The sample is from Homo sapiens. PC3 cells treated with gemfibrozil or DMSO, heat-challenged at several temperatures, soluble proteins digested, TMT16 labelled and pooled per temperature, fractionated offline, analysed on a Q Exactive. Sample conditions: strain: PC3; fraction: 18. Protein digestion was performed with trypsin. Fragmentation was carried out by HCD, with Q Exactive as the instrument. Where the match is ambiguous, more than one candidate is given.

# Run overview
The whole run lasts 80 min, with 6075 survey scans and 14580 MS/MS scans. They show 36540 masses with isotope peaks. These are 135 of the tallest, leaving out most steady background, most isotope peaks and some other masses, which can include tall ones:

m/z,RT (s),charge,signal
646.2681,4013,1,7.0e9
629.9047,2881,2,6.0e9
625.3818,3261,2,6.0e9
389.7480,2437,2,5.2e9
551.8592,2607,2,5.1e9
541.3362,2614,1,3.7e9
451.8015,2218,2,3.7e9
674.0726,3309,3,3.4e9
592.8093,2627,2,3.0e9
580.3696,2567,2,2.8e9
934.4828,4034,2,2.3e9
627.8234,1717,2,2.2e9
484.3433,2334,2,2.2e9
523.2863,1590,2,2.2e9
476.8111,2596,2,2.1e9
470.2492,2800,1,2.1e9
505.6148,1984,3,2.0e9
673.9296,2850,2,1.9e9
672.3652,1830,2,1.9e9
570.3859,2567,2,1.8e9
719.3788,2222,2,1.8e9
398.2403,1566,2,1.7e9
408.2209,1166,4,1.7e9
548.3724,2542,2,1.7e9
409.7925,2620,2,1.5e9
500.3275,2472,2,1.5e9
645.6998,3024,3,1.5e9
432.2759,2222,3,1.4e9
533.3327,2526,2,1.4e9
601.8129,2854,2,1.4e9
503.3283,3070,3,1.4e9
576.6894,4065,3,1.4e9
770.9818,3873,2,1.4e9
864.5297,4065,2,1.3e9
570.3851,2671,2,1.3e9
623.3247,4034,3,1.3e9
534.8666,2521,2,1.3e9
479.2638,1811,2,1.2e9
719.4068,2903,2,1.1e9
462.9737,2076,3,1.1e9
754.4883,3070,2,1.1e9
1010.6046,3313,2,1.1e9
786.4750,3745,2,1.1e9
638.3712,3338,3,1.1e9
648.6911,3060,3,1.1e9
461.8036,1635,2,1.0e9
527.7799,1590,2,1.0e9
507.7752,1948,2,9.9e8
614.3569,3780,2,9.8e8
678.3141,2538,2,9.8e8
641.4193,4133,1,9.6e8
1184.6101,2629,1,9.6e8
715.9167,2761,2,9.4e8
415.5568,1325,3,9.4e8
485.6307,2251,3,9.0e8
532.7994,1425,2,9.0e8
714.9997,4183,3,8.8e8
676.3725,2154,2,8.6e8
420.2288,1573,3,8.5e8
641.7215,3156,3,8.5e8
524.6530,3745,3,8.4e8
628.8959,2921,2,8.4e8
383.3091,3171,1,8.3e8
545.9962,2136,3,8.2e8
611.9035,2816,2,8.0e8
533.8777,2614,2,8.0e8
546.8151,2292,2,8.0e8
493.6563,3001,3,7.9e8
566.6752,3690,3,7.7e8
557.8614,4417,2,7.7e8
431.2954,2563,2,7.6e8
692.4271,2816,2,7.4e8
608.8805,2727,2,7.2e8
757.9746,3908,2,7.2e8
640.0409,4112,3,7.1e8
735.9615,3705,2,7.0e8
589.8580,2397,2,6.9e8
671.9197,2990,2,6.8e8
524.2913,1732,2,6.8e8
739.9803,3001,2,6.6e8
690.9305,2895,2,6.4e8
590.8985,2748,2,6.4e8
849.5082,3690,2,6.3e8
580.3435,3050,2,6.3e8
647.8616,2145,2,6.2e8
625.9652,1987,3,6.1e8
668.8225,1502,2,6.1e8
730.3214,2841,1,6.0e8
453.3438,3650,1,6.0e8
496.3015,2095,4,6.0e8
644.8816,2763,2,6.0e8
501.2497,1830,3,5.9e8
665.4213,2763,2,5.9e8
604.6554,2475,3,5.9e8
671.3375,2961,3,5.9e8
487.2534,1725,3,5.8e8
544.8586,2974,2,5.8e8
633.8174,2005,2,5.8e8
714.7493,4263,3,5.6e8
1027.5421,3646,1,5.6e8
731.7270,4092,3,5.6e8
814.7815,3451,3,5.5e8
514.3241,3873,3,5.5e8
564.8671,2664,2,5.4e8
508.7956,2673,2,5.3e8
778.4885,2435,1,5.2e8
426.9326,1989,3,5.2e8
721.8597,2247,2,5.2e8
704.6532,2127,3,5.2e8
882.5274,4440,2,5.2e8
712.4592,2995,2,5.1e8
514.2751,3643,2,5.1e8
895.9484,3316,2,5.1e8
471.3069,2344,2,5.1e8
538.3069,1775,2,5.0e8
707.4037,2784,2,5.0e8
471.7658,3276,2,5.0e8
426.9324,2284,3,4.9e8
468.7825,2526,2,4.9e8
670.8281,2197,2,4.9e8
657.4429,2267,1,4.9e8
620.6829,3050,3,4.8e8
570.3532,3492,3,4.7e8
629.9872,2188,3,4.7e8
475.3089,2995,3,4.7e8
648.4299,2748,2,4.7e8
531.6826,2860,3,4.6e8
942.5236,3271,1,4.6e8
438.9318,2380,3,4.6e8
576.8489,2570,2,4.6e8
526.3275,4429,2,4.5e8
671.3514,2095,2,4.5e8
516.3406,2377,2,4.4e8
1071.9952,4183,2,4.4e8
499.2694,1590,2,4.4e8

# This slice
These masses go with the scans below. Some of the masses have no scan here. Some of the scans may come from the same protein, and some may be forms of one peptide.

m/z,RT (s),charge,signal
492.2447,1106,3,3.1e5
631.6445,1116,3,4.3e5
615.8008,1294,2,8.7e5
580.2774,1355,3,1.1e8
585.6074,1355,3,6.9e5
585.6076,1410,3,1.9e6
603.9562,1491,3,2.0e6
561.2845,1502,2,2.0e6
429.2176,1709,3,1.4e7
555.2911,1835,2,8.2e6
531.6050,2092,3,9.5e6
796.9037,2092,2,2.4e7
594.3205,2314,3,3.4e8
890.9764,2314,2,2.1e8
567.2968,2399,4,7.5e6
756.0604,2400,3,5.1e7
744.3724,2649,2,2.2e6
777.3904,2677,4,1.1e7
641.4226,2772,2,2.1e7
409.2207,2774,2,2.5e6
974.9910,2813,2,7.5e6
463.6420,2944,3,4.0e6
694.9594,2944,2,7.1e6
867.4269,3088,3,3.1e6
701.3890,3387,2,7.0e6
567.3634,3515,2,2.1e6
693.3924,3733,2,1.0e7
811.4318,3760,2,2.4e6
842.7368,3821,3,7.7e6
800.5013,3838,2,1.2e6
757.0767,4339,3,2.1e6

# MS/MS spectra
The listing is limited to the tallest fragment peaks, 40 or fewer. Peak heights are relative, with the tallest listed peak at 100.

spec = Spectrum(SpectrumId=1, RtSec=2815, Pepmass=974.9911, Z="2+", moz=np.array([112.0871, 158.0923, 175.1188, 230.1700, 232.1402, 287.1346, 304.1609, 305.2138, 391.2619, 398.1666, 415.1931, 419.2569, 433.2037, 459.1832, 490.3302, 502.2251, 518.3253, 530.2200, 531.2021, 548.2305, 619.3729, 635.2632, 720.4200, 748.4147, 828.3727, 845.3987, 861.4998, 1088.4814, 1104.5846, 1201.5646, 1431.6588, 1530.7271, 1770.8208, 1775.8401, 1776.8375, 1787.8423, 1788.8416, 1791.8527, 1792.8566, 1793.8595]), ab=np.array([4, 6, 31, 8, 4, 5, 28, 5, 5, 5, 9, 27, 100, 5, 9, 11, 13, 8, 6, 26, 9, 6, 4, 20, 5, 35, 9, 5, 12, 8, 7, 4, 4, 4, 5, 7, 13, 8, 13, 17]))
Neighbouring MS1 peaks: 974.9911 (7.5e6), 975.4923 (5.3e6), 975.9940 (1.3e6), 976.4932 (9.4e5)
Possible peptides:
* (tmtpro)-NVTELNEPLSN(deam)EER | 99%
Peaks accounted for: 175.12 -> y1, 304.16 -> y2, 433.20 -> y3, 548.23 -> y4, 635.26 -> y5, 845.40 -> y7, 1088.48 -> y9, 1201.56 -> y10, 1431.66 -> y12, 1530.73 -> y13, 419.26 -> b1, 518.33 -> b2, 619.37 -> b3, 748.41 -> b4, 861.50 -> b5, 1104.58 -> b7, 158.09 -> y1-NH3, 287.13 -> y2-NH3, 415.19 -> y3-H2O, 530.22 -> y4-H2O, 531.20 -> y4-NH3, 828.37 -> y7-NH3, 391.26 -> a1, 490.33 -> a2, 720.42 -> a4, 112.09 -> Imm-R-NH3, 305.21 -> intact tag

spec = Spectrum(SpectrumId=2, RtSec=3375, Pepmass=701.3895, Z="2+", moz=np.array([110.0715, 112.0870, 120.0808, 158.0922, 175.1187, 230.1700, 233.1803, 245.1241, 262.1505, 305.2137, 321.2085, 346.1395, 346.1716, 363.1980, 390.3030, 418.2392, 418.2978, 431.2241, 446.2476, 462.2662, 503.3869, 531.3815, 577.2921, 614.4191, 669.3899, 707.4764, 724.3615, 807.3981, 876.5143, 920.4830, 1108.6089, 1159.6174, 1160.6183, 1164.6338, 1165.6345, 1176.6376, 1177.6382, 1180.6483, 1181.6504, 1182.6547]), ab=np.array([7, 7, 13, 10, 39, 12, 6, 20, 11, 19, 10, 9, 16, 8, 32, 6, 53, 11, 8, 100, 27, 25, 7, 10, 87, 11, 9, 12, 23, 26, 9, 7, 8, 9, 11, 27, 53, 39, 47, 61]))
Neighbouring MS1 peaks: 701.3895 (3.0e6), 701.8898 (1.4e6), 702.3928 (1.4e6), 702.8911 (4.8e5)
Possible peptides:
* (tmtpro)-IIM(ox)FDVTSR | 99%
Peaks accounted for: 175.12 -> y1, 262.15 -> y2, 363.20 -> y3, 462.27 -> y4, 577.29 -> y5, 724.36 -> y6, 418.30 -> b1, 531.38 -> b2, 158.09 -> y1-NH3, 245.12 -> y2-NH3, 346.17 -> y3-NH3, 807.40 -> y7-CH4SO, 920.48 -> y8-CH4SO, 614.42 -> b3-CH4SO, 876.51 -> b5-CH4SO, 390.30 -> a1, 503.39 -> a2, 669.39 -> p-CH4SO 2+, 112.09 -> Imm-R-NH3, 120.08 -> Imm-F, 305.21 -> intact tag

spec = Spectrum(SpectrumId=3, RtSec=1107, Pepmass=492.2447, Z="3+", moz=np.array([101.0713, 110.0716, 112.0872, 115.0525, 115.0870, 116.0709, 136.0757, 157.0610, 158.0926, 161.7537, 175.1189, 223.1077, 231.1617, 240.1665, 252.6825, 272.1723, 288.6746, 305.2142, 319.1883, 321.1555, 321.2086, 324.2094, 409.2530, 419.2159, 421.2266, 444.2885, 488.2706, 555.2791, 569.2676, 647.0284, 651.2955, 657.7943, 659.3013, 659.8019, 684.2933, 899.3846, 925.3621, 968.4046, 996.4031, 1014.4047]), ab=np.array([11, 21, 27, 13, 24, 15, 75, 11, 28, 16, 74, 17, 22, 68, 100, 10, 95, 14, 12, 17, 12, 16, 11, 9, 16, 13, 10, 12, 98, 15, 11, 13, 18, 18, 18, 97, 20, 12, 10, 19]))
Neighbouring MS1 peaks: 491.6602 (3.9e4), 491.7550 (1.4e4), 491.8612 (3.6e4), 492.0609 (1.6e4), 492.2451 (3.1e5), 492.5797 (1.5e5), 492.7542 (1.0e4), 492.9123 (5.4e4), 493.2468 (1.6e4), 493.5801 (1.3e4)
Possible peptides:
* (tmtpro)-RDSQDGSSYR | 98%
Peaks accounted for: 175.12 -> y1, 569.27 -> y5, 684.29 -> y6, 899.38 -> y8, 1014.40 -> y9, 231.16 -> b1 2+, 288.67 -> b2 2+, 158.09 -> y1-NH3, 321.16 -> y2-NH3, 996.40 -> y9-H2O, 101.07 -> Imm-Q, 112.09 -> Imm-R-NH3, 136.08 -> Imm-Y, 305.21 -> intact tag

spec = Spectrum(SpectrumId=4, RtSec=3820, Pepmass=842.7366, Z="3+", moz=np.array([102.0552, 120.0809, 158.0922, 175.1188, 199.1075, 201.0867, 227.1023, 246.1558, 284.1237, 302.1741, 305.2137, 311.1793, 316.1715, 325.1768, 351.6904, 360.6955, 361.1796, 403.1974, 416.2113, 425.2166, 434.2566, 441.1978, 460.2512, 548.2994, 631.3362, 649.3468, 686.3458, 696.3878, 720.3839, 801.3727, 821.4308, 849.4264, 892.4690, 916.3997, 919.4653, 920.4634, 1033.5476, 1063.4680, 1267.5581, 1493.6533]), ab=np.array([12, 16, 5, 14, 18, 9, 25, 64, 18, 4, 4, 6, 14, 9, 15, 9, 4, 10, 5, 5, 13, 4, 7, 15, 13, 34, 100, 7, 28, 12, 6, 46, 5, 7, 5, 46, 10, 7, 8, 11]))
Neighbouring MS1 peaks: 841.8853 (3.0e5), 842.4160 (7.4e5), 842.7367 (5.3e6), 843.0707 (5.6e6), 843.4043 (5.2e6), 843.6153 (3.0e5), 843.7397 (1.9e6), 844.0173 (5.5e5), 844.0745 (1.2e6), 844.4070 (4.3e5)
Possible peptides:
* (tmtpro)-ENTAEALPEGFFDDPEVDAR | 99%
Peaks accounted for: 175.12 -> y1, 246.16 -> y2, 361.18 -> y3, 460.25 -> y4, 686.35 -> y6, 801.37 -> y7, 916.40 -> y8, 1063.47 -> y9, 1267.56 -> y11, 1493.65 -> y13, 434.26 -> b1, 548.30 -> b2, 649.35 -> b3, 720.38 -> b4, 849.43 -> b5, 920.46 -> b6, 1033.55 -> b7, 158.09 -> y1-NH3, 631.34 -> b3-H2O, 821.43 -> a5, 892.47 -> a6, 199.11 -> internal PE-CO, 201.09 -> internal AE, 227.10 -> internal PE, 284.12 -> internal PEG, 441.20 -> internal DPEV, 102.06 -> Imm-E, 120.08 -> Imm-F, 305.21 -> intact tag

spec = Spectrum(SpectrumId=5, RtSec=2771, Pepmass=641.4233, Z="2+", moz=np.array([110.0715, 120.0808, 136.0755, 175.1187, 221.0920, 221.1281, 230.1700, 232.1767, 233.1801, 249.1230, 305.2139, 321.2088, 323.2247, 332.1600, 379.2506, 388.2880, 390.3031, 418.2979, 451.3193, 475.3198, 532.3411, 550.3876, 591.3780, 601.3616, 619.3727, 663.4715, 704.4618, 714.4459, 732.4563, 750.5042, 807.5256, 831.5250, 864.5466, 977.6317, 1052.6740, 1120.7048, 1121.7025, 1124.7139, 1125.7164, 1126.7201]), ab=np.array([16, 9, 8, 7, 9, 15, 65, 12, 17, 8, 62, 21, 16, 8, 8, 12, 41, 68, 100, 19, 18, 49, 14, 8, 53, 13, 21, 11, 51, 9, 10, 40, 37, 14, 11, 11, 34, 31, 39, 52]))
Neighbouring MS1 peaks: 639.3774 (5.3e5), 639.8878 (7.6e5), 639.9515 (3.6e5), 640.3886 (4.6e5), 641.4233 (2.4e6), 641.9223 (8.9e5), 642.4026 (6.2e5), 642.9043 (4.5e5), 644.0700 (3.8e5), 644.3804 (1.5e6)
Possible peptides:
* (tmtpro)-LGGSIVK(tmtpro) | 99%
Peaks accounted for: 451.32 -> y1, 550.39 -> y2, 663.47 -> y3, 750.50 -> y4, 807.53 -> y5, 864.55 -> y6, 418.30 -> b1, 475.32 -> b2, 532.34 -> b3, 619.37 -> b4, 732.46 -> b5, 831.53 -> b6, 601.36 -> b4-H2O, 714.45 -> b5-H2O, 390.30 -> a1, 591.38 -> a4, 704.46 -> a5, 305.21 -> intact tag

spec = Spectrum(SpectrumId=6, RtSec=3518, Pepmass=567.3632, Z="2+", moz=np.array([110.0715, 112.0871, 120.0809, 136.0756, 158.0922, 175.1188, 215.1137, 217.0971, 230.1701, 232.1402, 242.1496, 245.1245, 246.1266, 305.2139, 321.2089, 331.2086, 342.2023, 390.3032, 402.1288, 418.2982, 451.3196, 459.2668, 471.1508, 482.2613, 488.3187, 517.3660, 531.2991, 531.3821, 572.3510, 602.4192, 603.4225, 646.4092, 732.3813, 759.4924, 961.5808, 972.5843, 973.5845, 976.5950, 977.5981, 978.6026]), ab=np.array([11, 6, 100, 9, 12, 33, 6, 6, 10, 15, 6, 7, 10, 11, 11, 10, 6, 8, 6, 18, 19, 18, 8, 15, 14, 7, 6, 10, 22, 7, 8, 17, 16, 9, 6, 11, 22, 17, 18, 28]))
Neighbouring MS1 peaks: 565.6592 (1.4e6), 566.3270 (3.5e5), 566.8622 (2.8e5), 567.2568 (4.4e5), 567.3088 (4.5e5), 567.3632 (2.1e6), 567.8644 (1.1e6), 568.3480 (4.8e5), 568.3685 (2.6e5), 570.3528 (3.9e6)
Possible peptides:
* (tmtpro)-LVELLSR | 85%
* (tmtpro)-IVELISR | 10%
Fragments explained for the leading candidate: 175.12 -> y1, 488.32 -> y4, 418.30 -> b1, 517.37 -> b2, 646.41 -> b3, 759.49 -> b4, 158.09 -> y1-NH3, 245.12 -> y2-NH3, 390.30 -> a1, 342.20 -> internal VEL, 112.09 -> Imm-R-NH3, 305.21 -> intact tag

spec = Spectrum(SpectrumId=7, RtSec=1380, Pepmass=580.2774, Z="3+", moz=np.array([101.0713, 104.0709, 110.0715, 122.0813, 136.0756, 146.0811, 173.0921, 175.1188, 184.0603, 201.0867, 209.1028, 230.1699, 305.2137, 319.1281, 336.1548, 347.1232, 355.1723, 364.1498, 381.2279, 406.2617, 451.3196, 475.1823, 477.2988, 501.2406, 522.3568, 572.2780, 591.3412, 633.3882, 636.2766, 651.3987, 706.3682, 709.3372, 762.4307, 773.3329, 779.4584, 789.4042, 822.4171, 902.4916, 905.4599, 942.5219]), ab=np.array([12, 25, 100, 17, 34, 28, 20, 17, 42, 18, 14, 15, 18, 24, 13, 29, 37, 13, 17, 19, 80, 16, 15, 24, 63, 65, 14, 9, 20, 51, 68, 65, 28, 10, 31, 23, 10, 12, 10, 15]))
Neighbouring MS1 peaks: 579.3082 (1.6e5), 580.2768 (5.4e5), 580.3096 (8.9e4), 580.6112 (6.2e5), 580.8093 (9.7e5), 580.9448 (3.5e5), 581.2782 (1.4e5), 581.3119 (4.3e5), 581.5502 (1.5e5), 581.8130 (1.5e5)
Possible peptides:
* (tmtpro)-TANDM(ox)IHAENM(ox)R | 99%
Peaks accounted for: 175.12 -> y1, 636.28 -> y5, 773.33 -> y6, 406.26 -> b1, 477.30 -> b2, 591.34 -> b3, 706.37 -> b4, 709.34 -> b10 2+, 501.24 -> y4-CH4SO, 572.28 -> y5-CH4SO, 822.42 -> y7-CH4SO, 789.40 -> b5-CH4SO, 902.49 -> b6-CH4SO, 110.07 -> Imm-H, 305.21 -> intact tag

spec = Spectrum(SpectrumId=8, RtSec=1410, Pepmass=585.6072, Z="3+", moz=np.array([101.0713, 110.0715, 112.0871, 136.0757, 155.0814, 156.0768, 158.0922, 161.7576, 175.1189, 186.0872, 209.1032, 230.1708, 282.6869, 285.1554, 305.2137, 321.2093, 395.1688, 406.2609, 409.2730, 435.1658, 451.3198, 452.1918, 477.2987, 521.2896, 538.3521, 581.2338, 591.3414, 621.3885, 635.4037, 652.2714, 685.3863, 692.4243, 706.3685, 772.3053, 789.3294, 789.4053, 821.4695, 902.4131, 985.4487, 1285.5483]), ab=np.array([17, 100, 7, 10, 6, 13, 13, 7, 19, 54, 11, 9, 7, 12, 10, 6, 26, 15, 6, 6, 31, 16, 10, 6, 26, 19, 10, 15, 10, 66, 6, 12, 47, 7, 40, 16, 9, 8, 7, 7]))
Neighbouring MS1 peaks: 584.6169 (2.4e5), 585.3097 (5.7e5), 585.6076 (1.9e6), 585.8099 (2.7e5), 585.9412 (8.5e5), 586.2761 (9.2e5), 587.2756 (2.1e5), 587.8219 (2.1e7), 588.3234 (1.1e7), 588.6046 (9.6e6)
Compared with scan 7, this peptide measures about 15.99 Da heavier. Recurring here: that scan's b1, b2, b3, b4 and y1. Shifted by that mass: that scan's y5 to 652.27, y6 to 789.33.
Possible peptides:
* (tmtpro)-TANDM(ox)IHAENM(diox)R | 85%
Peaks accounted for: 175.12 -> y1, 452.19 -> y3, 581.23 -> y4, 652.27 -> y5, 789.33 -> y6, 395.17 -> y6 2+, 902.41 -> y7, 406.26 -> b1, 477.30 -> b2, 591.34 -> b3, 706.37 -> b4, 158.09 -> y1-NH3, 435.17 -> y3-NH3, 772.31 -> y6-NH3, 985.45 -> y8-CH4SO, 789.41 -> b5-CH4SO, 186.09 -> internal AN, 209.10 -> internal HA, 110.07 -> Imm-H, 112.09 -> Imm-R-NH3, 305.21 -> intact tag

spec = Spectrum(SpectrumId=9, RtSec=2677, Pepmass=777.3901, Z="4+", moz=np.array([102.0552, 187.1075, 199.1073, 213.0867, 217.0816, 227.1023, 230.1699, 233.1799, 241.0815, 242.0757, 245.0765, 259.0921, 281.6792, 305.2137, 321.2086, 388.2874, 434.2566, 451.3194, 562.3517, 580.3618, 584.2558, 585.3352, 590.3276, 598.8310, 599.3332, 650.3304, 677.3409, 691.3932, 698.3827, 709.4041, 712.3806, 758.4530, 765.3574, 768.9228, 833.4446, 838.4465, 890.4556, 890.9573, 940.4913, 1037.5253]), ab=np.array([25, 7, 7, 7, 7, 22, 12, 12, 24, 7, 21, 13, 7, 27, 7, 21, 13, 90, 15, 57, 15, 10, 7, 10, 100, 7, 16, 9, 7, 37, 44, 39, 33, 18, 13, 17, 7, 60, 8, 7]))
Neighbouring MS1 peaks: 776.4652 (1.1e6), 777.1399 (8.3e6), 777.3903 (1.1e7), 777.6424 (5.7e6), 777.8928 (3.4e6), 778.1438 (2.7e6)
Possible peptides:
* (tmtpro)-ESEDK(tmtpro)PEIEDVGSDEEEEK(tmtpro) with an M+1 precursor | 99%
Peaks accounted for: 451.32 -> y1, 580.36 -> y2, 709.40 -> y3, 838.45 -> y4, 434.26 -> b1, 650.33 -> b3, 765.36 -> b4, 599.33 -> b5 2+, 712.38 -> b7 2+, 768.92 -> b8 2+, 833.44 -> b9 2+, 890.96 -> b10 2+, 940.49 -> b11 2+, 562.35 -> y2-H2O, 281.68 -> y2-H2O 2+, 691.39 -> y3-H2O, 590.33 -> b5-H2O 2+, 199.11 -> internal PE-CO, 217.08 -> internal SE, 227.10 -> internal PE, 241.08 -> internal EE-H2O, 245.08 -> internal ED, 259.09 -> internal EE, 584.26 -> internal PEIED, 102.06 -> Imm-E, 305.21 -> intact tag

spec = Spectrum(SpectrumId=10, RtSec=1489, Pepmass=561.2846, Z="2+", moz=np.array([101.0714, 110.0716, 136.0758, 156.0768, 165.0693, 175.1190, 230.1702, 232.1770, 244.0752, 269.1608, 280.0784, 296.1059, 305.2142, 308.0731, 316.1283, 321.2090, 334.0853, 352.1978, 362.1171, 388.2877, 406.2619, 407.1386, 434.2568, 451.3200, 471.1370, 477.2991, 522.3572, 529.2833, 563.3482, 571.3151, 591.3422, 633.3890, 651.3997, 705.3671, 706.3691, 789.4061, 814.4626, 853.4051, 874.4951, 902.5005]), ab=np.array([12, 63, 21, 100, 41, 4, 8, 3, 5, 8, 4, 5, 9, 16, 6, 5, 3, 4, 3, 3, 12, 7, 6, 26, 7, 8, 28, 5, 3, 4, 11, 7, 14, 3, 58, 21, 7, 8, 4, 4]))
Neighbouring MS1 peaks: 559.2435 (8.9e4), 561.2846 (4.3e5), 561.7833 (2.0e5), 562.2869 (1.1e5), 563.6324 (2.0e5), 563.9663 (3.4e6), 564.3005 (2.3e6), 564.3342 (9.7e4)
Against scan 7, the neutral mass is about 617.26 Da lighter. Shared peaks include scan 7's b1, b2, b3 and b4. Moved by the same mass: scan 7's y6 to 156.08 (y1 here).
Possible peptides:
* (tmtpro)-TANDM(ox)IH | 99%
Peaks accounted for: 156.08 -> y1, 269.16 -> y2, 406.26 -> b1, 477.30 -> b2, 591.34 -> b3, 706.37 -> b4, 853.41 -> b5, 352.20 -> y3-CH4SO, 789.41 -> b5-CH4SO, 563.35 -> a3, 529.28 -> p-CH4SO 2+, 110.07 -> Imm-H, 305.21 -> intact tag

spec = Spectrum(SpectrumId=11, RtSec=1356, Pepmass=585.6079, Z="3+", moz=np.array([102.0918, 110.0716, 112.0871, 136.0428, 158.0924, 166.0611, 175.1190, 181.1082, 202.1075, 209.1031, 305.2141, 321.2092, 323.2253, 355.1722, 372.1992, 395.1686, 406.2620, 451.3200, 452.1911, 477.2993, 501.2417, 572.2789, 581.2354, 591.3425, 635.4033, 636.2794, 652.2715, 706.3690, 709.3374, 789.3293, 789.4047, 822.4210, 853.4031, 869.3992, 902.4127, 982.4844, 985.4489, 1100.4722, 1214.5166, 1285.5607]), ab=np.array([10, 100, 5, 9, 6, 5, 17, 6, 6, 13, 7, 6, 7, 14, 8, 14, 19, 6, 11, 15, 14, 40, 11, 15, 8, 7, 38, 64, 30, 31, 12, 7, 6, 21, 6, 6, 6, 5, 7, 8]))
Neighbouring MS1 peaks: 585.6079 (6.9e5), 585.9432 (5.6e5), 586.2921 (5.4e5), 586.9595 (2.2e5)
The same precursor as scan 8. Shared peaks include scan 8's b4, y1, y3, y4, y5, y6, y6 2+ and y7.
Possible peptides:
* (tmtpro)-TANDM(ox)IHAENM(diox)R | 90%
Peaks accounted for: 175.12 -> y1, 452.19 -> y3, 581.24 -> y4, 652.27 -> y5, 789.33 -> y6, 395.17 -> y6 2+, 902.41 -> y7, 406.26 -> b1, 477.30 -> b2, 591.34 -> b3, 706.37 -> b4, 853.40 -> b5, 709.34 -> b10 2+, 158.09 -> y1-NH3, 985.45 -> y8-CH4SO, 1100.47 -> y9-CH4SO, 1214.52 -> y10-CH4SO, 1285.56 -> y11-CH4SO, 789.40 -> b5-CH4SO, 181.11 -> internal HA-CO, 209.10 -> internal HA, 110.07 -> Imm-H, 112.09 -> Imm-R-NH3, 305.21 -> intact tag

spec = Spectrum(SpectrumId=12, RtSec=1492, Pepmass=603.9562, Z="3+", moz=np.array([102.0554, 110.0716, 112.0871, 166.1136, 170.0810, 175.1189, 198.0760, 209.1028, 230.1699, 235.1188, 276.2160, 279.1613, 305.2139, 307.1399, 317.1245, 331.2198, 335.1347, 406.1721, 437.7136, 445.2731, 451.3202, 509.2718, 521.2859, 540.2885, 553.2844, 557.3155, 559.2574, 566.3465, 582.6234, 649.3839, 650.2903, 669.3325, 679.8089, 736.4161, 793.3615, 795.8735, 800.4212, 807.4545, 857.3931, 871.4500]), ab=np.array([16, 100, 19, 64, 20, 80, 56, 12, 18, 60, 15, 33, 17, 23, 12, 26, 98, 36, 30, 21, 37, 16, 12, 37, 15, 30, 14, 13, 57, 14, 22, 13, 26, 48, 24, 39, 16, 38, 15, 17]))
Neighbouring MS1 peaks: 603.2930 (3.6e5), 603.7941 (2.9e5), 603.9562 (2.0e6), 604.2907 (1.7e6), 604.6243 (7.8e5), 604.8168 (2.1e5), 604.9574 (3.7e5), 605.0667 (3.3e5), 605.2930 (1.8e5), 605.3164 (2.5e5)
Possible peptides:
* (tmtpro)-M(ox)GPSGGEGMEPERR | 99%
Peaks accounted for: 175.12 -> y1, 331.22 -> y2, 166.11 -> y2 2+, 557.32 -> y4, 279.16 -> y4 2+, 437.71 -> y7 2+, 559.26 -> y10 2+, 679.81 -> y13 2+, 509.27 -> b2, 540.29 -> y4-NH3, 669.33 -> y5-NH3, 857.39 -> y7-NH3, 445.27 -> b2-CH4SO, 582.62 -> p-CH4SO 3+, 102.06 -> Imm-E, 112.09 -> Imm-R-NH3, 305.21 -> intact tag

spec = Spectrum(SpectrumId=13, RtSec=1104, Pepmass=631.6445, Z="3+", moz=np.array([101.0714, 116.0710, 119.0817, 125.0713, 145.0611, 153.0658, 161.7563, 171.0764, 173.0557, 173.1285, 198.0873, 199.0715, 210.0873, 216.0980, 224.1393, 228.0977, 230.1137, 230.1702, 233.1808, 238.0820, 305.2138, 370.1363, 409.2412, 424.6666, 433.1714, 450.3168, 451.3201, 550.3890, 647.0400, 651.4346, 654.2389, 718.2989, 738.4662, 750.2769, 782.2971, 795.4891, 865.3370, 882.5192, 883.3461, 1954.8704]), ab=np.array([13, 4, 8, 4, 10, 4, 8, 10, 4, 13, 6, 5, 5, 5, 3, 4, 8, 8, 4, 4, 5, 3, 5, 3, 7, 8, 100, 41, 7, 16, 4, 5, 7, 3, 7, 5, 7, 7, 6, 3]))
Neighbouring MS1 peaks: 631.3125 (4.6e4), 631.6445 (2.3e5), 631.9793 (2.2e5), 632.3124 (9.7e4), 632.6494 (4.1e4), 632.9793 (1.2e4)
Possible peptides: no reliable match

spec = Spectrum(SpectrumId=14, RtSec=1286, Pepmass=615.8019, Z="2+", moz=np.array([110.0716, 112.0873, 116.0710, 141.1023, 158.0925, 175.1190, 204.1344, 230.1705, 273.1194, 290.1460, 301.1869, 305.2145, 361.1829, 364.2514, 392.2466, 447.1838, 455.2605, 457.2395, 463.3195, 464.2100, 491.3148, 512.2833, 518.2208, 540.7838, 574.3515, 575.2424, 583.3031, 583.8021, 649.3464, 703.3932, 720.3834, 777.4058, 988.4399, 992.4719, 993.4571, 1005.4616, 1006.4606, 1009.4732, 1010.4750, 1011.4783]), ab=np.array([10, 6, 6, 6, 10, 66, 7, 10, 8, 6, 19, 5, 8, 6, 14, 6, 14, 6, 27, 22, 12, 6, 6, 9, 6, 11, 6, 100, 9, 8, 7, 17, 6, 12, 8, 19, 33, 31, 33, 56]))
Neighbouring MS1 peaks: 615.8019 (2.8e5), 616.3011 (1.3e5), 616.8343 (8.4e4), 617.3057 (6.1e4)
Possible peptides:
* (tmtpro)-SVM(ox)ESSDR | 99%
Peaks accounted for: 175.12 -> y1, 290.15 -> y2, 464.21 -> y4, 392.25 -> b1, 491.31 -> b2, 158.09 -> y1-NH3, 273.12 -> y2-NH3, 447.18 -> y4-NH3, 575.24 -> y5-H2O, 574.35 -> b3-CH4SO, 703.39 -> b4-CH4SO, 364.25 -> a1, 463.32 -> a2, 583.80 -> p-CH4SO 2+, 112.09 -> Imm-R-NH3, 305.21 -> intact tag

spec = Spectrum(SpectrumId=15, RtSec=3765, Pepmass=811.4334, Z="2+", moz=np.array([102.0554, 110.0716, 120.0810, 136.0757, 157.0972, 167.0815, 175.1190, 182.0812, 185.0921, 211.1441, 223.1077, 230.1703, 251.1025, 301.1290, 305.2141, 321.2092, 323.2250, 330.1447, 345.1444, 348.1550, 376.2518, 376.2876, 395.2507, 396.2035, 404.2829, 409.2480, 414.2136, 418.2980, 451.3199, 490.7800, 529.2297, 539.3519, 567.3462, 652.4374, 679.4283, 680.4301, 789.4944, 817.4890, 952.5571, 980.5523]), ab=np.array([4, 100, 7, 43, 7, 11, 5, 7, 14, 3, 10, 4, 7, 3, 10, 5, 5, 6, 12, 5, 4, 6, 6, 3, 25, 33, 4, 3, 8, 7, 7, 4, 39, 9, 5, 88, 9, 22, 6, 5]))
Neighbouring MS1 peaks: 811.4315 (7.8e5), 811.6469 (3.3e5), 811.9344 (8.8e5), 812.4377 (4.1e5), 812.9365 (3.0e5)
Possible peptides:
* (tmtpro)-VYLHYLPSYY | 99%
Peaks accounted for: 182.08 -> y1, 345.14 -> y2, 529.23 -> y4, 404.28 -> b1, 567.35 -> b2, 680.43 -> b3, 817.49 -> b4, 980.55 -> b5, 490.78 -> b5 2+, 376.29 -> a1, 539.35 -> a2, 652.44 -> a3, 789.49 -> a4, 952.56 -> a5, 157.10 -> internal PS-CO, 167.08 -> internal PS-H2O, 185.09 -> internal PS, 211.14 -> internal LP, 223.11 -> internal SY-CO, 251.10 -> internal SY, 301.13 -> internal HY, 330.14 -> internal PSY-H2O, 348.16 -> internal PSY, 414.21 -> internal YLH, 110.07 -> Imm-H, 136.08 -> Imm-Y, 305.21 -> intact tag

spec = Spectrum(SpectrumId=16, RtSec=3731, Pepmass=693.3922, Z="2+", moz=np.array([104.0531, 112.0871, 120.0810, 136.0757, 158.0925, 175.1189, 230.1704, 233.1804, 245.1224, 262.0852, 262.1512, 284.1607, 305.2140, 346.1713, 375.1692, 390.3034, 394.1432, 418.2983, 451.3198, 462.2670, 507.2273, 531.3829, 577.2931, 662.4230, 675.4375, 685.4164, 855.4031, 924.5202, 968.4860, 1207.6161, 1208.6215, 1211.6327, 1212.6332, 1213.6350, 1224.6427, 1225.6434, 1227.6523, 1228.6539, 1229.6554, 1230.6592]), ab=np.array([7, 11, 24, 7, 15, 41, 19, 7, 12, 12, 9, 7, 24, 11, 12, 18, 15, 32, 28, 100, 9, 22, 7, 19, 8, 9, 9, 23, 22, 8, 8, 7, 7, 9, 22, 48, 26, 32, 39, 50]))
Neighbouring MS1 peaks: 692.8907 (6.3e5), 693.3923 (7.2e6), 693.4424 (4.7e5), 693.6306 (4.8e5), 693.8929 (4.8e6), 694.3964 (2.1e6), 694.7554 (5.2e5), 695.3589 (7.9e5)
Relative to scan 2, this peptide measures about 15.99 Da lighter. Recurring here: scan 2's b1, b2, y1, y2, y4 and y5.
Possible peptides:
* (tmtpro)-IIMFDVTSR | 99%
Peaks accounted for: 175.12 -> y1, 262.15 -> y2, 462.27 -> y4, 577.29 -> y5, 855.40 -> y7, 968.49 -> y8, 418.30 -> b1, 531.38 -> b2, 662.42 -> b3, 924.52 -> b5, 158.09 -> y1-NH3, 245.12 -> y2-NH3, 346.17 -> y3-NH3, 390.30 -> a1, 394.14 -> internal MFD, 507.23 -> internal IMFD, 104.05 -> Imm-M, 112.09 -> Imm-R-NH3, 120.08 -> Imm-F, 305.21 -> intact tag

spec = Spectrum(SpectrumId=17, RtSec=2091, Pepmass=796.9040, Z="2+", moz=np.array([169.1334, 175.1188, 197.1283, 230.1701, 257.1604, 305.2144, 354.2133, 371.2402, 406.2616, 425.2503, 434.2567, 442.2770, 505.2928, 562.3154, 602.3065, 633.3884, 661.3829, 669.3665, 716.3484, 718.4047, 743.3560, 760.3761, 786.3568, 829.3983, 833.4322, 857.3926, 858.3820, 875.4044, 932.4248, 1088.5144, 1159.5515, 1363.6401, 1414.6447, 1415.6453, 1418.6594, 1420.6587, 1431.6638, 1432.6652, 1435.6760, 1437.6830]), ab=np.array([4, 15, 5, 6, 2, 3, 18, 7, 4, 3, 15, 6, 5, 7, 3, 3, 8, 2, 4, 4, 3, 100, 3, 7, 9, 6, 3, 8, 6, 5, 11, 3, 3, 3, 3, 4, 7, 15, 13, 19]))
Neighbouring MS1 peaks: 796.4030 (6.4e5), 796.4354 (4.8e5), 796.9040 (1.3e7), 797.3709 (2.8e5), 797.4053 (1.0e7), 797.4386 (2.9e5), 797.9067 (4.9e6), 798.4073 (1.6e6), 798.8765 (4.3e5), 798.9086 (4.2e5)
Possible peptides:
* (tmtpro)-EAGVGN(deam)GTC(cam)APVR | 99%
Peaks accounted for: 175.12 -> y1, 371.24 -> y3, 442.28 -> y4, 602.31 -> y5, 760.38 -> y7, 875.40 -> y8, 932.42 -> y9, 1088.51 -> y11, 1159.55 -> y12, 434.26 -> b1, 505.29 -> b2, 562.32 -> b3, 661.38 -> b4, 718.40 -> b5, 833.43 -> b6, 257.16 -> y2-NH3, 354.21 -> y3-NH3, 425.25 -> y4-NH3, 743.36 -> y7-NH3, 857.39 -> y8-H2O, 858.38 -> y8-NH3, 406.26 -> a1, 633.39 -> a4, 169.13 -> internal PV-CO, 197.13 -> internal PV, 305.21 -> intact tag

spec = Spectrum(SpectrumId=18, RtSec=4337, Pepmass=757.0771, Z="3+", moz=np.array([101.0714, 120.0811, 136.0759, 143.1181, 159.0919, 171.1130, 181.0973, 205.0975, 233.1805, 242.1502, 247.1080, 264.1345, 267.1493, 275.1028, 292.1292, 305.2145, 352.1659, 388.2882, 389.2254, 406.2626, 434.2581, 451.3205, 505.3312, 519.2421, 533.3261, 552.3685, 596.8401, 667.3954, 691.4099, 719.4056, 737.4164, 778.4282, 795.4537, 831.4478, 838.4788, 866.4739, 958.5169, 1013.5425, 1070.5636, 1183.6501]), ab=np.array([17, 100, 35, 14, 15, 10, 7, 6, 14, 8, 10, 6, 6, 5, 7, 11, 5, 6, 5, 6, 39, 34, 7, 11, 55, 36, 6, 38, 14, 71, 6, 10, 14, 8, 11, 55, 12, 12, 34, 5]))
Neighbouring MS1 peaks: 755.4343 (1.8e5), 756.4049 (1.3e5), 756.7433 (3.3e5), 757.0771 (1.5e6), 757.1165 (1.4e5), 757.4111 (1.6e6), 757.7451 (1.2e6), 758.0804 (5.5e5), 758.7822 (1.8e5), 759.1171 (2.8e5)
Possible peptides:
* (tmtpro)-EVWFFGLQYQDTK(tmtpro) | 99%
Peaks accounted for: 451.32 -> y1, 552.37 -> y2, 667.40 -> y3, 795.45 -> y4, 958.52 -> y5, 434.26 -> b1, 533.33 -> b2, 719.41 -> b3, 866.47 -> b4, 1013.54 -> b5, 1070.56 -> b6, 1183.65 -> b7, 778.43 -> y4-NH3, 389.23 -> y4-H2O 2+, 406.26 -> a1, 505.33 -> a2, 691.41 -> a3, 838.48 -> a4, 143.12 -> internal GL-CO, 171.11 -> internal GL, 205.10 -> internal FG, 242.15 -> internal LQ, 264.13 -> internal QY-CO, 292.13 -> internal QY, 352.17 -> internal FFG, 101.07 -> Imm-Q, 120.08 -> Imm-F, 136.08 -> Imm-Y, 159.09 -> Imm-W, 305.21 -> intact tag

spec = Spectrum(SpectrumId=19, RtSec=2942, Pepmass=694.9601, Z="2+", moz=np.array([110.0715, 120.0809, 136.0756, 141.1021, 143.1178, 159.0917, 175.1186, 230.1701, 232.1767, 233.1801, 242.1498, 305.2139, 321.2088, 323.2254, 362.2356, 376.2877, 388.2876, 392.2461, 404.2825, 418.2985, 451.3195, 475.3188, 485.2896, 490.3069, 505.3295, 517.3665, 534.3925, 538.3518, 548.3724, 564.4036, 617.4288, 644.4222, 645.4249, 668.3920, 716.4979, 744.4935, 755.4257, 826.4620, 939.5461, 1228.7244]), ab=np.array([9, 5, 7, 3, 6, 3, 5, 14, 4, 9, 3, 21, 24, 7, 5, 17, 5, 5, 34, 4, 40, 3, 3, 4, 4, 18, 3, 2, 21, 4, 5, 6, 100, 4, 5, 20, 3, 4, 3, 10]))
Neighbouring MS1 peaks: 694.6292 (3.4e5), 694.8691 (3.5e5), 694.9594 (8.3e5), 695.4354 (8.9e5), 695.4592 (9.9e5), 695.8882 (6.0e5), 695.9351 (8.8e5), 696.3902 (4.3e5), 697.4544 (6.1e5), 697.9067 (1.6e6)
Possible peptides:
* (tmtpro)-VIQVPPK(tmtpro) | 95%
Peaks accounted for: 451.32 -> y1, 548.37 -> y2, 404.28 -> b1, 517.37 -> b2, 645.42 -> b3, 744.49 -> b4, 376.29 -> a1, 617.43 -> a3, 716.50 -> a4, 242.15 -> internal IQ, 305.21 -> intact tag

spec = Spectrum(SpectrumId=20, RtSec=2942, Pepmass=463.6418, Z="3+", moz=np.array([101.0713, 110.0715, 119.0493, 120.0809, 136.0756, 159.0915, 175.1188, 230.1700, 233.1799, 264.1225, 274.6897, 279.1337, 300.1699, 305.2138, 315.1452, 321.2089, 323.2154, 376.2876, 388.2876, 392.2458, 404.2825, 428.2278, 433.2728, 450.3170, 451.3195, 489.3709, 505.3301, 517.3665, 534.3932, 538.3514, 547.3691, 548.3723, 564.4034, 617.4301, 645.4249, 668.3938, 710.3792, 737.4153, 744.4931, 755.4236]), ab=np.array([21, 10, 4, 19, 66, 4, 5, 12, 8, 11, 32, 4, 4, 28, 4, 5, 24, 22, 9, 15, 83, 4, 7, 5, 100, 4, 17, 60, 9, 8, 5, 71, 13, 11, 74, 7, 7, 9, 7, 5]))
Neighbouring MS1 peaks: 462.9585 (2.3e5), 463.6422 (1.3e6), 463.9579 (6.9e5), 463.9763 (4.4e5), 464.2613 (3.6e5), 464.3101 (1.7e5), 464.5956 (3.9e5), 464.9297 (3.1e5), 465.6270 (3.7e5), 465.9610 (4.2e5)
The same neutral mass as scan 19, in a different charge state and at about the same time. The peaks in common include scan 19's b1, b2, b3, b4, y1 and y2.
Possible peptides:
* (tmtpro)-VIQVPPK(tmtpro) | 99%
Peaks accounted for: 451.32 -> y1, 548.37 -> y2, 274.69 -> y2 2+, 323.22 -> y3 2+, 404.28 -> b1, 517.37 -> b2, 645.42 -> b3, 744.49 -> b4, 376.29 -> a1, 489.37 -> a2, 617.43 -> a3, 101.07 -> Imm-Q, 305.21 -> intact tag

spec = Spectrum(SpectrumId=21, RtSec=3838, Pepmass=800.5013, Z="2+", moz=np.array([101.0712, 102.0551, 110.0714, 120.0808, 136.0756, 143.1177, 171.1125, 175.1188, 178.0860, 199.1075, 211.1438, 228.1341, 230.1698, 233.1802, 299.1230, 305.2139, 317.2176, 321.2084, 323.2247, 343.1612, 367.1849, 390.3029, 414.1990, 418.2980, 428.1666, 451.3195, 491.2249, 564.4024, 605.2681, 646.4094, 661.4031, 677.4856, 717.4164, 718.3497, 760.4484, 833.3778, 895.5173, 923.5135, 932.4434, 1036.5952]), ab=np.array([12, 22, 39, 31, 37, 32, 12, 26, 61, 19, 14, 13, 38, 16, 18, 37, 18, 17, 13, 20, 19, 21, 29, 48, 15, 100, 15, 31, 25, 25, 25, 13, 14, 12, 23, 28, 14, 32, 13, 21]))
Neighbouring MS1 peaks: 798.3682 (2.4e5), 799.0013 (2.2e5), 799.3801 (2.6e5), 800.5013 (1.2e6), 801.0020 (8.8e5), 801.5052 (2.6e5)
Possible peptides:
* (tmtpro)-LLDNYLIK(tmtpro) | 99%
Peaks accounted for: 451.32 -> y1, 564.40 -> y2, 677.49 -> y3, 418.30 -> b1, 646.41 -> b3, 760.45 -> b4, 923.51 -> b5, 1036.60 -> b6, 390.30 -> a1, 895.52 -> a5, 343.16 -> internal LDN, 136.08 -> Imm-Y, 305.21 -> intact tag

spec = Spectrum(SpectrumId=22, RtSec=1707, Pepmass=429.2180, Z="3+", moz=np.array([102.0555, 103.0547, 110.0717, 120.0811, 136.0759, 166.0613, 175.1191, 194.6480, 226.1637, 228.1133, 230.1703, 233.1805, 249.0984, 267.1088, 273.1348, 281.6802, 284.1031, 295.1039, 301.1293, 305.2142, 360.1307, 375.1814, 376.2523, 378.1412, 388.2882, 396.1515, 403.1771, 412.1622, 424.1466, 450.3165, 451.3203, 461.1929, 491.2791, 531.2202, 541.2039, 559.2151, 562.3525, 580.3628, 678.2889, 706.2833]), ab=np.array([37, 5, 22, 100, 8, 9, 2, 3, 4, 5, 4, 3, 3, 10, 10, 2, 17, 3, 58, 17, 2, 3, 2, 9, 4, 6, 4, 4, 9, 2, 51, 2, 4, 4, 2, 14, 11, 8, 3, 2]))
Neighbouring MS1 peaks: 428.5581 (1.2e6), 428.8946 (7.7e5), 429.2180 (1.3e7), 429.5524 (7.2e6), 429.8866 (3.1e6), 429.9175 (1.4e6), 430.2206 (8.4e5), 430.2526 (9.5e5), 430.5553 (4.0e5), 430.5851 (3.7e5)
Possible peptides:
* YHEEFEK(tmtpro) | 95%
Peaks accounted for: 451.32 -> y1, 226.16 -> y1 2+, 580.36 -> y2, 301.13 -> b2, 559.22 -> b4, 706.28 -> b5, 562.35 -> y2-H2O, 281.68 -> y2-H2O 2+, 412.16 -> b3-H2O, 541.20 -> b4-H2O, 273.13 -> a2, 531.22 -> a4, 678.29 -> a5, 249.10 -> internal HE-H2O, 267.11 -> internal HE, 378.14 -> internal HEE-H2O, 396.15 -> internal HEE, 102.06 -> Imm-E, 110.07 -> Imm-H, 120.08 -> Imm-F, 136.08 -> Imm-Y, 305.21 -> intact tag

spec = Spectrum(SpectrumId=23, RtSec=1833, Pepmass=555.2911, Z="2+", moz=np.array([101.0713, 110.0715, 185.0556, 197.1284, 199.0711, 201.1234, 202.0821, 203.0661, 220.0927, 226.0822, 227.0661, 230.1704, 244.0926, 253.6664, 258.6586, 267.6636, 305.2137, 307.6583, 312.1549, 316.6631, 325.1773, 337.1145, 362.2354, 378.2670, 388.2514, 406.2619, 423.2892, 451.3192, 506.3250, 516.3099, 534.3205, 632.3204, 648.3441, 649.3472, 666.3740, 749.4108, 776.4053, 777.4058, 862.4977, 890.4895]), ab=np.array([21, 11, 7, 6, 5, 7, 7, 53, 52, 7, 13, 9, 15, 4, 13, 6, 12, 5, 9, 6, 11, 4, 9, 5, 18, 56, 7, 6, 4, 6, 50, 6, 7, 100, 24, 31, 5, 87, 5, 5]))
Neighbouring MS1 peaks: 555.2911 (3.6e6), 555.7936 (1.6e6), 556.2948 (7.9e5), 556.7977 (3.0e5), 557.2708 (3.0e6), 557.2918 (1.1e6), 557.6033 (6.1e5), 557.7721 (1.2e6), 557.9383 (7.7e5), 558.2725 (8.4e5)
Possible peptides:
* (tmtpro)-TQDQISN | 95%
Peaks accounted for: 220.09 -> y2, 406.26 -> b1, 534.32 -> b2, 649.35 -> b3, 777.41 -> b4, 890.49 -> b5, 202.08 -> y2-H2O, 203.07 -> y2-NH3, 516.31 -> b2-H2O, 632.32 -> b3-NH3, 378.27 -> a1, 506.33 -> a2, 749.41 -> a4, 862.50 -> a5, 201.12 -> internal IS, 244.09 -> internal QD, 101.07 -> Imm-Q, 305.21 -> intact tag

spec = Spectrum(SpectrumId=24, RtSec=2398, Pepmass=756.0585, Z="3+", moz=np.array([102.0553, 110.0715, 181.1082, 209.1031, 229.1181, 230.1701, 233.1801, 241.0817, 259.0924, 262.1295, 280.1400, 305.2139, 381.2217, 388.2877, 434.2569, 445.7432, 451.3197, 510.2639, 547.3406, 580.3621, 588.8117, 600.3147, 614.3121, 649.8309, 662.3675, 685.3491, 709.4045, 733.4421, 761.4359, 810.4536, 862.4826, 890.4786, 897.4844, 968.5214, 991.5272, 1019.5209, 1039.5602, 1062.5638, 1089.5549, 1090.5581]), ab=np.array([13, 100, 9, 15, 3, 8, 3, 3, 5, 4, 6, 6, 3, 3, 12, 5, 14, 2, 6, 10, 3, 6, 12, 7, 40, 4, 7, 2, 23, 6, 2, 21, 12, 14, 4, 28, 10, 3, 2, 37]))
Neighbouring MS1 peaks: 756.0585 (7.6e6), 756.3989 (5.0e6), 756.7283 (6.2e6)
Possible peptides:
* (tmtpro)-ELDVEEAHAASTEEK(tmtpro) | 99%
Peaks accounted for: 451.32 -> y1, 580.36 -> y2, 709.40 -> y3, 810.45 -> y4, 897.48 -> y5, 968.52 -> y6, 1039.56 -> y7, 588.81 -> y8 2+, 434.26 -> b1, 547.34 -> b2, 662.37 -> b3, 761.44 -> b4, 890.48 -> b5, 1019.52 -> b6, 1090.56 -> b7, 614.31 -> b8 2+, 649.83 -> b9 2+, 685.35 -> b10 2+, 733.44 -> a4, 862.48 -> a5, 991.53 -> a6, 1062.56 -> a7, 181.11 -> internal AH-CO, 209.10 -> internal AH, 229.12 -> internal LD, 241.08 -> internal EE-H2O, 259.09 -> internal EE, 280.14 -> internal AHA, 102.06 -> Imm-E, 110.07 -> Imm-H, 305.21 -> intact tag

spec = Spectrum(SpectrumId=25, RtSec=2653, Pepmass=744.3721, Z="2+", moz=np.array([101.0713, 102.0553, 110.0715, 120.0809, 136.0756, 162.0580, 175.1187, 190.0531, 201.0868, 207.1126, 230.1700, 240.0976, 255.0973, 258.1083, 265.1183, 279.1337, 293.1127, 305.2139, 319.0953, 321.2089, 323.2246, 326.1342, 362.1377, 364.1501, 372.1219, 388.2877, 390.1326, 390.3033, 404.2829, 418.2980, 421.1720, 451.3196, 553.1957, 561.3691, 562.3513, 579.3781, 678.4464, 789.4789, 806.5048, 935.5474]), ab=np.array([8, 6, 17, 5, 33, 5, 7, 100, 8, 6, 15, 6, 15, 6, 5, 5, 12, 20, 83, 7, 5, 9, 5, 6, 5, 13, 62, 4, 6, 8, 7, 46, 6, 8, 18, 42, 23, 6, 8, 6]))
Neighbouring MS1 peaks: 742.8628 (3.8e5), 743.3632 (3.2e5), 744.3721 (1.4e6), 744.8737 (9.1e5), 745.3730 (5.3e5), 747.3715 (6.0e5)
Possible peptides:
* (ac)-M(ox)EAYEQVQK(tmtpro) | 99%
Peaks accounted for: 451.32 -> y1, 579.38 -> y2, 678.45 -> y3, 806.50 -> y4, 935.55 -> y5, 190.05 -> b1, 319.10 -> b2, 390.13 -> b3, 553.20 -> b4, 561.37 -> y2-H2O, 562.35 -> y2-NH3, 789.48 -> y4-NH3, 255.10 -> b2-CH4SO, 326.13 -> b3-CH4SO, 372.12 -> b3-H2O, 162.06 -> a1, 362.14 -> a3, 201.09 -> internal EA, 240.10 -> internal EQ-H2O, 258.11 -> internal EQ, 265.12 -> internal YE-CO, 293.11 -> internal YE, 364.15 -> internal EAY, 421.17 -> internal YEQ, 101.07 -> Imm-Q, 102.06 -> Imm-E, 136.08 -> Imm-Y, 305.21 -> intact tag

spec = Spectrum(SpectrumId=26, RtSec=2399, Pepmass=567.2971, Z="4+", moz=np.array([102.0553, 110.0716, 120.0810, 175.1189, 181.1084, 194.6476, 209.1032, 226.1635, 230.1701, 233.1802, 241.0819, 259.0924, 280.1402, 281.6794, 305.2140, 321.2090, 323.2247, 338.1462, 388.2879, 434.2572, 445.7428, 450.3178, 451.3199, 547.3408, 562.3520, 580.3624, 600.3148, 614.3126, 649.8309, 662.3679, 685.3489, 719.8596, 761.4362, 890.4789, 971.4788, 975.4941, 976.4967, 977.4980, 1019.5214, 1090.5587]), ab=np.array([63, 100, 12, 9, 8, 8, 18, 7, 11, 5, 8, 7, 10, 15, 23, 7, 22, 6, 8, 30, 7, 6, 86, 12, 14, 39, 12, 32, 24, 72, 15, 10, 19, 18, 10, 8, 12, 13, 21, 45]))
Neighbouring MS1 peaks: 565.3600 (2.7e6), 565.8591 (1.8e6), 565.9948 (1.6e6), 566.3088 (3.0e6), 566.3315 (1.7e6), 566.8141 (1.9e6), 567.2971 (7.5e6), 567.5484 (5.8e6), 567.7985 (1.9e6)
Same neutral mass as scan 24, in a different charge state and at about the same time. The peaks in common include that scan's b5, b6, b7, b8 2+, b9 2+, b10 2+, y1 and y2.
Possible peptides:
* (tmtpro)-ELDVEEAHAASTEEK(tmtpro) | 99%
Peaks accounted for: 451.32 -> y1, 226.16 -> y1 2+, 580.36 -> y2, 434.26 -> b1, 547.34 -> b2, 662.37 -> b3, 761.44 -> b4, 890.48 -> b5, 1019.52 -> b6, 1090.56 -> b7, 614.31 -> b8 2+, 649.83 -> b9 2+, 685.35 -> b10 2+, 562.35 -> y2-H2O, 281.68 -> y2-H2O 2+, 719.86 -> b11-H2O 2+, 181.11 -> internal AH-CO, 209.10 -> internal AH, 241.08 -> internal EE-H2O, 259.09 -> internal EE, 280.14 -> internal AHA, 338.15 -> internal EAH, 102.06 -> Imm-E, 110.07 -> Imm-H, 305.21 -> intact tag

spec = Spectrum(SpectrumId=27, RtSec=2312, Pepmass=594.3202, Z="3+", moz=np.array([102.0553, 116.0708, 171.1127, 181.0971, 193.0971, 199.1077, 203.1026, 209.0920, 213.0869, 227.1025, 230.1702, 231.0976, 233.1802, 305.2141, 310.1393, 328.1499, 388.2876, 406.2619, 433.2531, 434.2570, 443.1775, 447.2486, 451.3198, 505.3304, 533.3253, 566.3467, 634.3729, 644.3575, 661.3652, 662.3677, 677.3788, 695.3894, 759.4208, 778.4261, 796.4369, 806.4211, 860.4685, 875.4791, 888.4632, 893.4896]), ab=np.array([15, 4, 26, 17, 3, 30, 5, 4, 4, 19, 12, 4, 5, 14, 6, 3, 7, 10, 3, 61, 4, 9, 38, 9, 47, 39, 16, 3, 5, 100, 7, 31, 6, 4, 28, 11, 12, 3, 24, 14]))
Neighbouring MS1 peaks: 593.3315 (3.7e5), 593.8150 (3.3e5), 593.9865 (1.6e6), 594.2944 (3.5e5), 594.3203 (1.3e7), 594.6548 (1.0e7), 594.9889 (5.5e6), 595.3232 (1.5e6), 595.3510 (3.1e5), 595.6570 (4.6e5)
Possible peptides:
* (tmtpro)-EVEPEPTEDK(tmtpro) | 99%
Peaks accounted for: 451.32 -> y1, 566.35 -> y2, 695.39 -> y3, 796.44 -> y4, 893.49 -> y5, 447.25 -> y5 2+, 434.26 -> b1, 533.33 -> b2, 662.37 -> b3, 759.42 -> b4, 888.46 -> b5, 677.38 -> y3-H2O, 778.43 -> y4-H2O, 875.48 -> y5-H2O, 644.36 -> b3-H2O, 406.26 -> a1, 505.33 -> a2, 634.37 -> a3, 860.47 -> a5, 171.11 -> internal PT-CO, 181.10 -> internal PT-H2O, 199.11 -> internal PT, 203.10 -> internal TE-CO, 209.09 -> internal EP-H2O, 213.09 -> internal TE-H2O, 227.10 -> internal EP, 231.10 -> internal TE, 310.14 -> internal EPT-H2O, 328.15 -> internal EPT, 443.18 -> internal PTED, 102.06 -> Imm-E, 305.21 -> intact tag

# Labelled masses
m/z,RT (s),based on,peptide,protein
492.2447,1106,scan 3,(tmtpro)-RDSQDGSSYR,LASP1
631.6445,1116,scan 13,no label,-
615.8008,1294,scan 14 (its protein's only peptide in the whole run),(tmtpro)-SVM(ox)ESSDR,NUP35 (rests on one peptide)
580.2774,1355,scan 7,(tmtpro)-TANDM(ox)IHAENM(ox)R,MSN
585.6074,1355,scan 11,(tmtpro)-TANDM(ox)IHAENM(diox)R,MSN
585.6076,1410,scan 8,(tmtpro)-TANDM(ox)IHAENM(diox)R,MSN
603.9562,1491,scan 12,(tmtpro)-M(ox)GPSGGEGMEPERR,LASP1
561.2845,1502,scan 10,(tmtpro)-TANDM(ox)IH,MSN
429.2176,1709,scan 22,YHEEFEK(tmtpro),LASP1
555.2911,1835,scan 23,(tmtpro)-TQDQISN,LASP1
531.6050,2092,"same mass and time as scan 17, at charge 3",(tmtpro)-EAGVGN(deam)GTC(cam)APVR,DCPS
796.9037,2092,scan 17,(tmtpro)-EAGVGN(deam)GTC(cam)APVR,DCPS
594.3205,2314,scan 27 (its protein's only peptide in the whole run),(tmtpro)-EVEPEPTEDK(tmtpro),EIF2S2 (rests on one peptide)
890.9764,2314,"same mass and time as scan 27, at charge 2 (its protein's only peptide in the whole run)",(tmtpro)-EVEPEPTEDK(tmtpro),EIF2S2 (rests on one peptide)
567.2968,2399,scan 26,(tmtpro)-ELDVEEAHAASTEEK(tmtpro),DCPS
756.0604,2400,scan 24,(tmtpro)-ELDVEEAHAASTEEK(tmtpro),DCPS
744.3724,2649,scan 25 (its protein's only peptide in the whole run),(ac)-M(ox)EAYEQVQK(tmtpro),FAM32A (rests on one peptide)
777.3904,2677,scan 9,(tmtpro)-ESEDK(tmtpro)PEIEDVGSDEEEEK(tmtpro) with an M+1 precursor,HSP90AA1
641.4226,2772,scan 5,(tmtpro)-LGGSIVK(tmtpro),SELENBP1
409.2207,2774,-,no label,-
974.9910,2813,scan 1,(tmtpro)-NVTELNEPLSN(deam)EER,YWHAG
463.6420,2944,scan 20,(tmtpro)-VIQVPPK(tmtpro),SELENBP1
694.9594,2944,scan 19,(tmtpro)-VIQVPPK(tmtpro),SELENBP1
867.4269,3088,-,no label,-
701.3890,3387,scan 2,(tmtpro)-IIM(ox)FDVTSR,RAN
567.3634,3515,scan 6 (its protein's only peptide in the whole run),(tmtpro)-LVELLSR,CRACD (or a close relative) (rests on one peptide)
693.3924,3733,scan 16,(tmtpro)-IIMFDVTSR,RAN
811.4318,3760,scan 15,(tmtpro)-VYLHYLPSYY,DCPS
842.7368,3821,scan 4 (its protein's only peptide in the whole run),(tmtpro)-ENTAEALPEGFFDDPEVDAR,ZNF830 (rests on one peptide)
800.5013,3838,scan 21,(tmtpro)-LLDNYLIK(tmtpro),YWHAG
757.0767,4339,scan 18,(tmtpro)-EVWFFGLQYQDTK(tmtpro),MSN

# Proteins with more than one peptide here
- Scans 1 and 21: 2 peptides of 14-3-3 protein gamma (YWHAG, P61981). These scans cover residues 29-42 and 103-110 of its 247 residues.
- Scans 3, 12, 22 and 23: 4 peptides of LIM and SH3 domain protein 1 (LASP1, Q14847). These scans cover residues 113-119, 122-128 and 131-153 of its 261 residues.
- Scans 5, 19 and 20: 2 peptides of Methanethiol oxidase (SELENBP1, Q13228). These scans cover residues 290-296 and 351-357 of its 472 residues.
- Scans 7, 8, 10, 11 and 18: 3 peptides of Moesin (MSN, P26038). These scans cover residues 41-53 and 539-550 of its 577 residues.
- Scans 15, 17, 24 and 26: 3 peptides of m7GpppX diphosphatase (DCPS, Q96C86). These scans cover residues 14-41 and 265-274 of its 337 residues.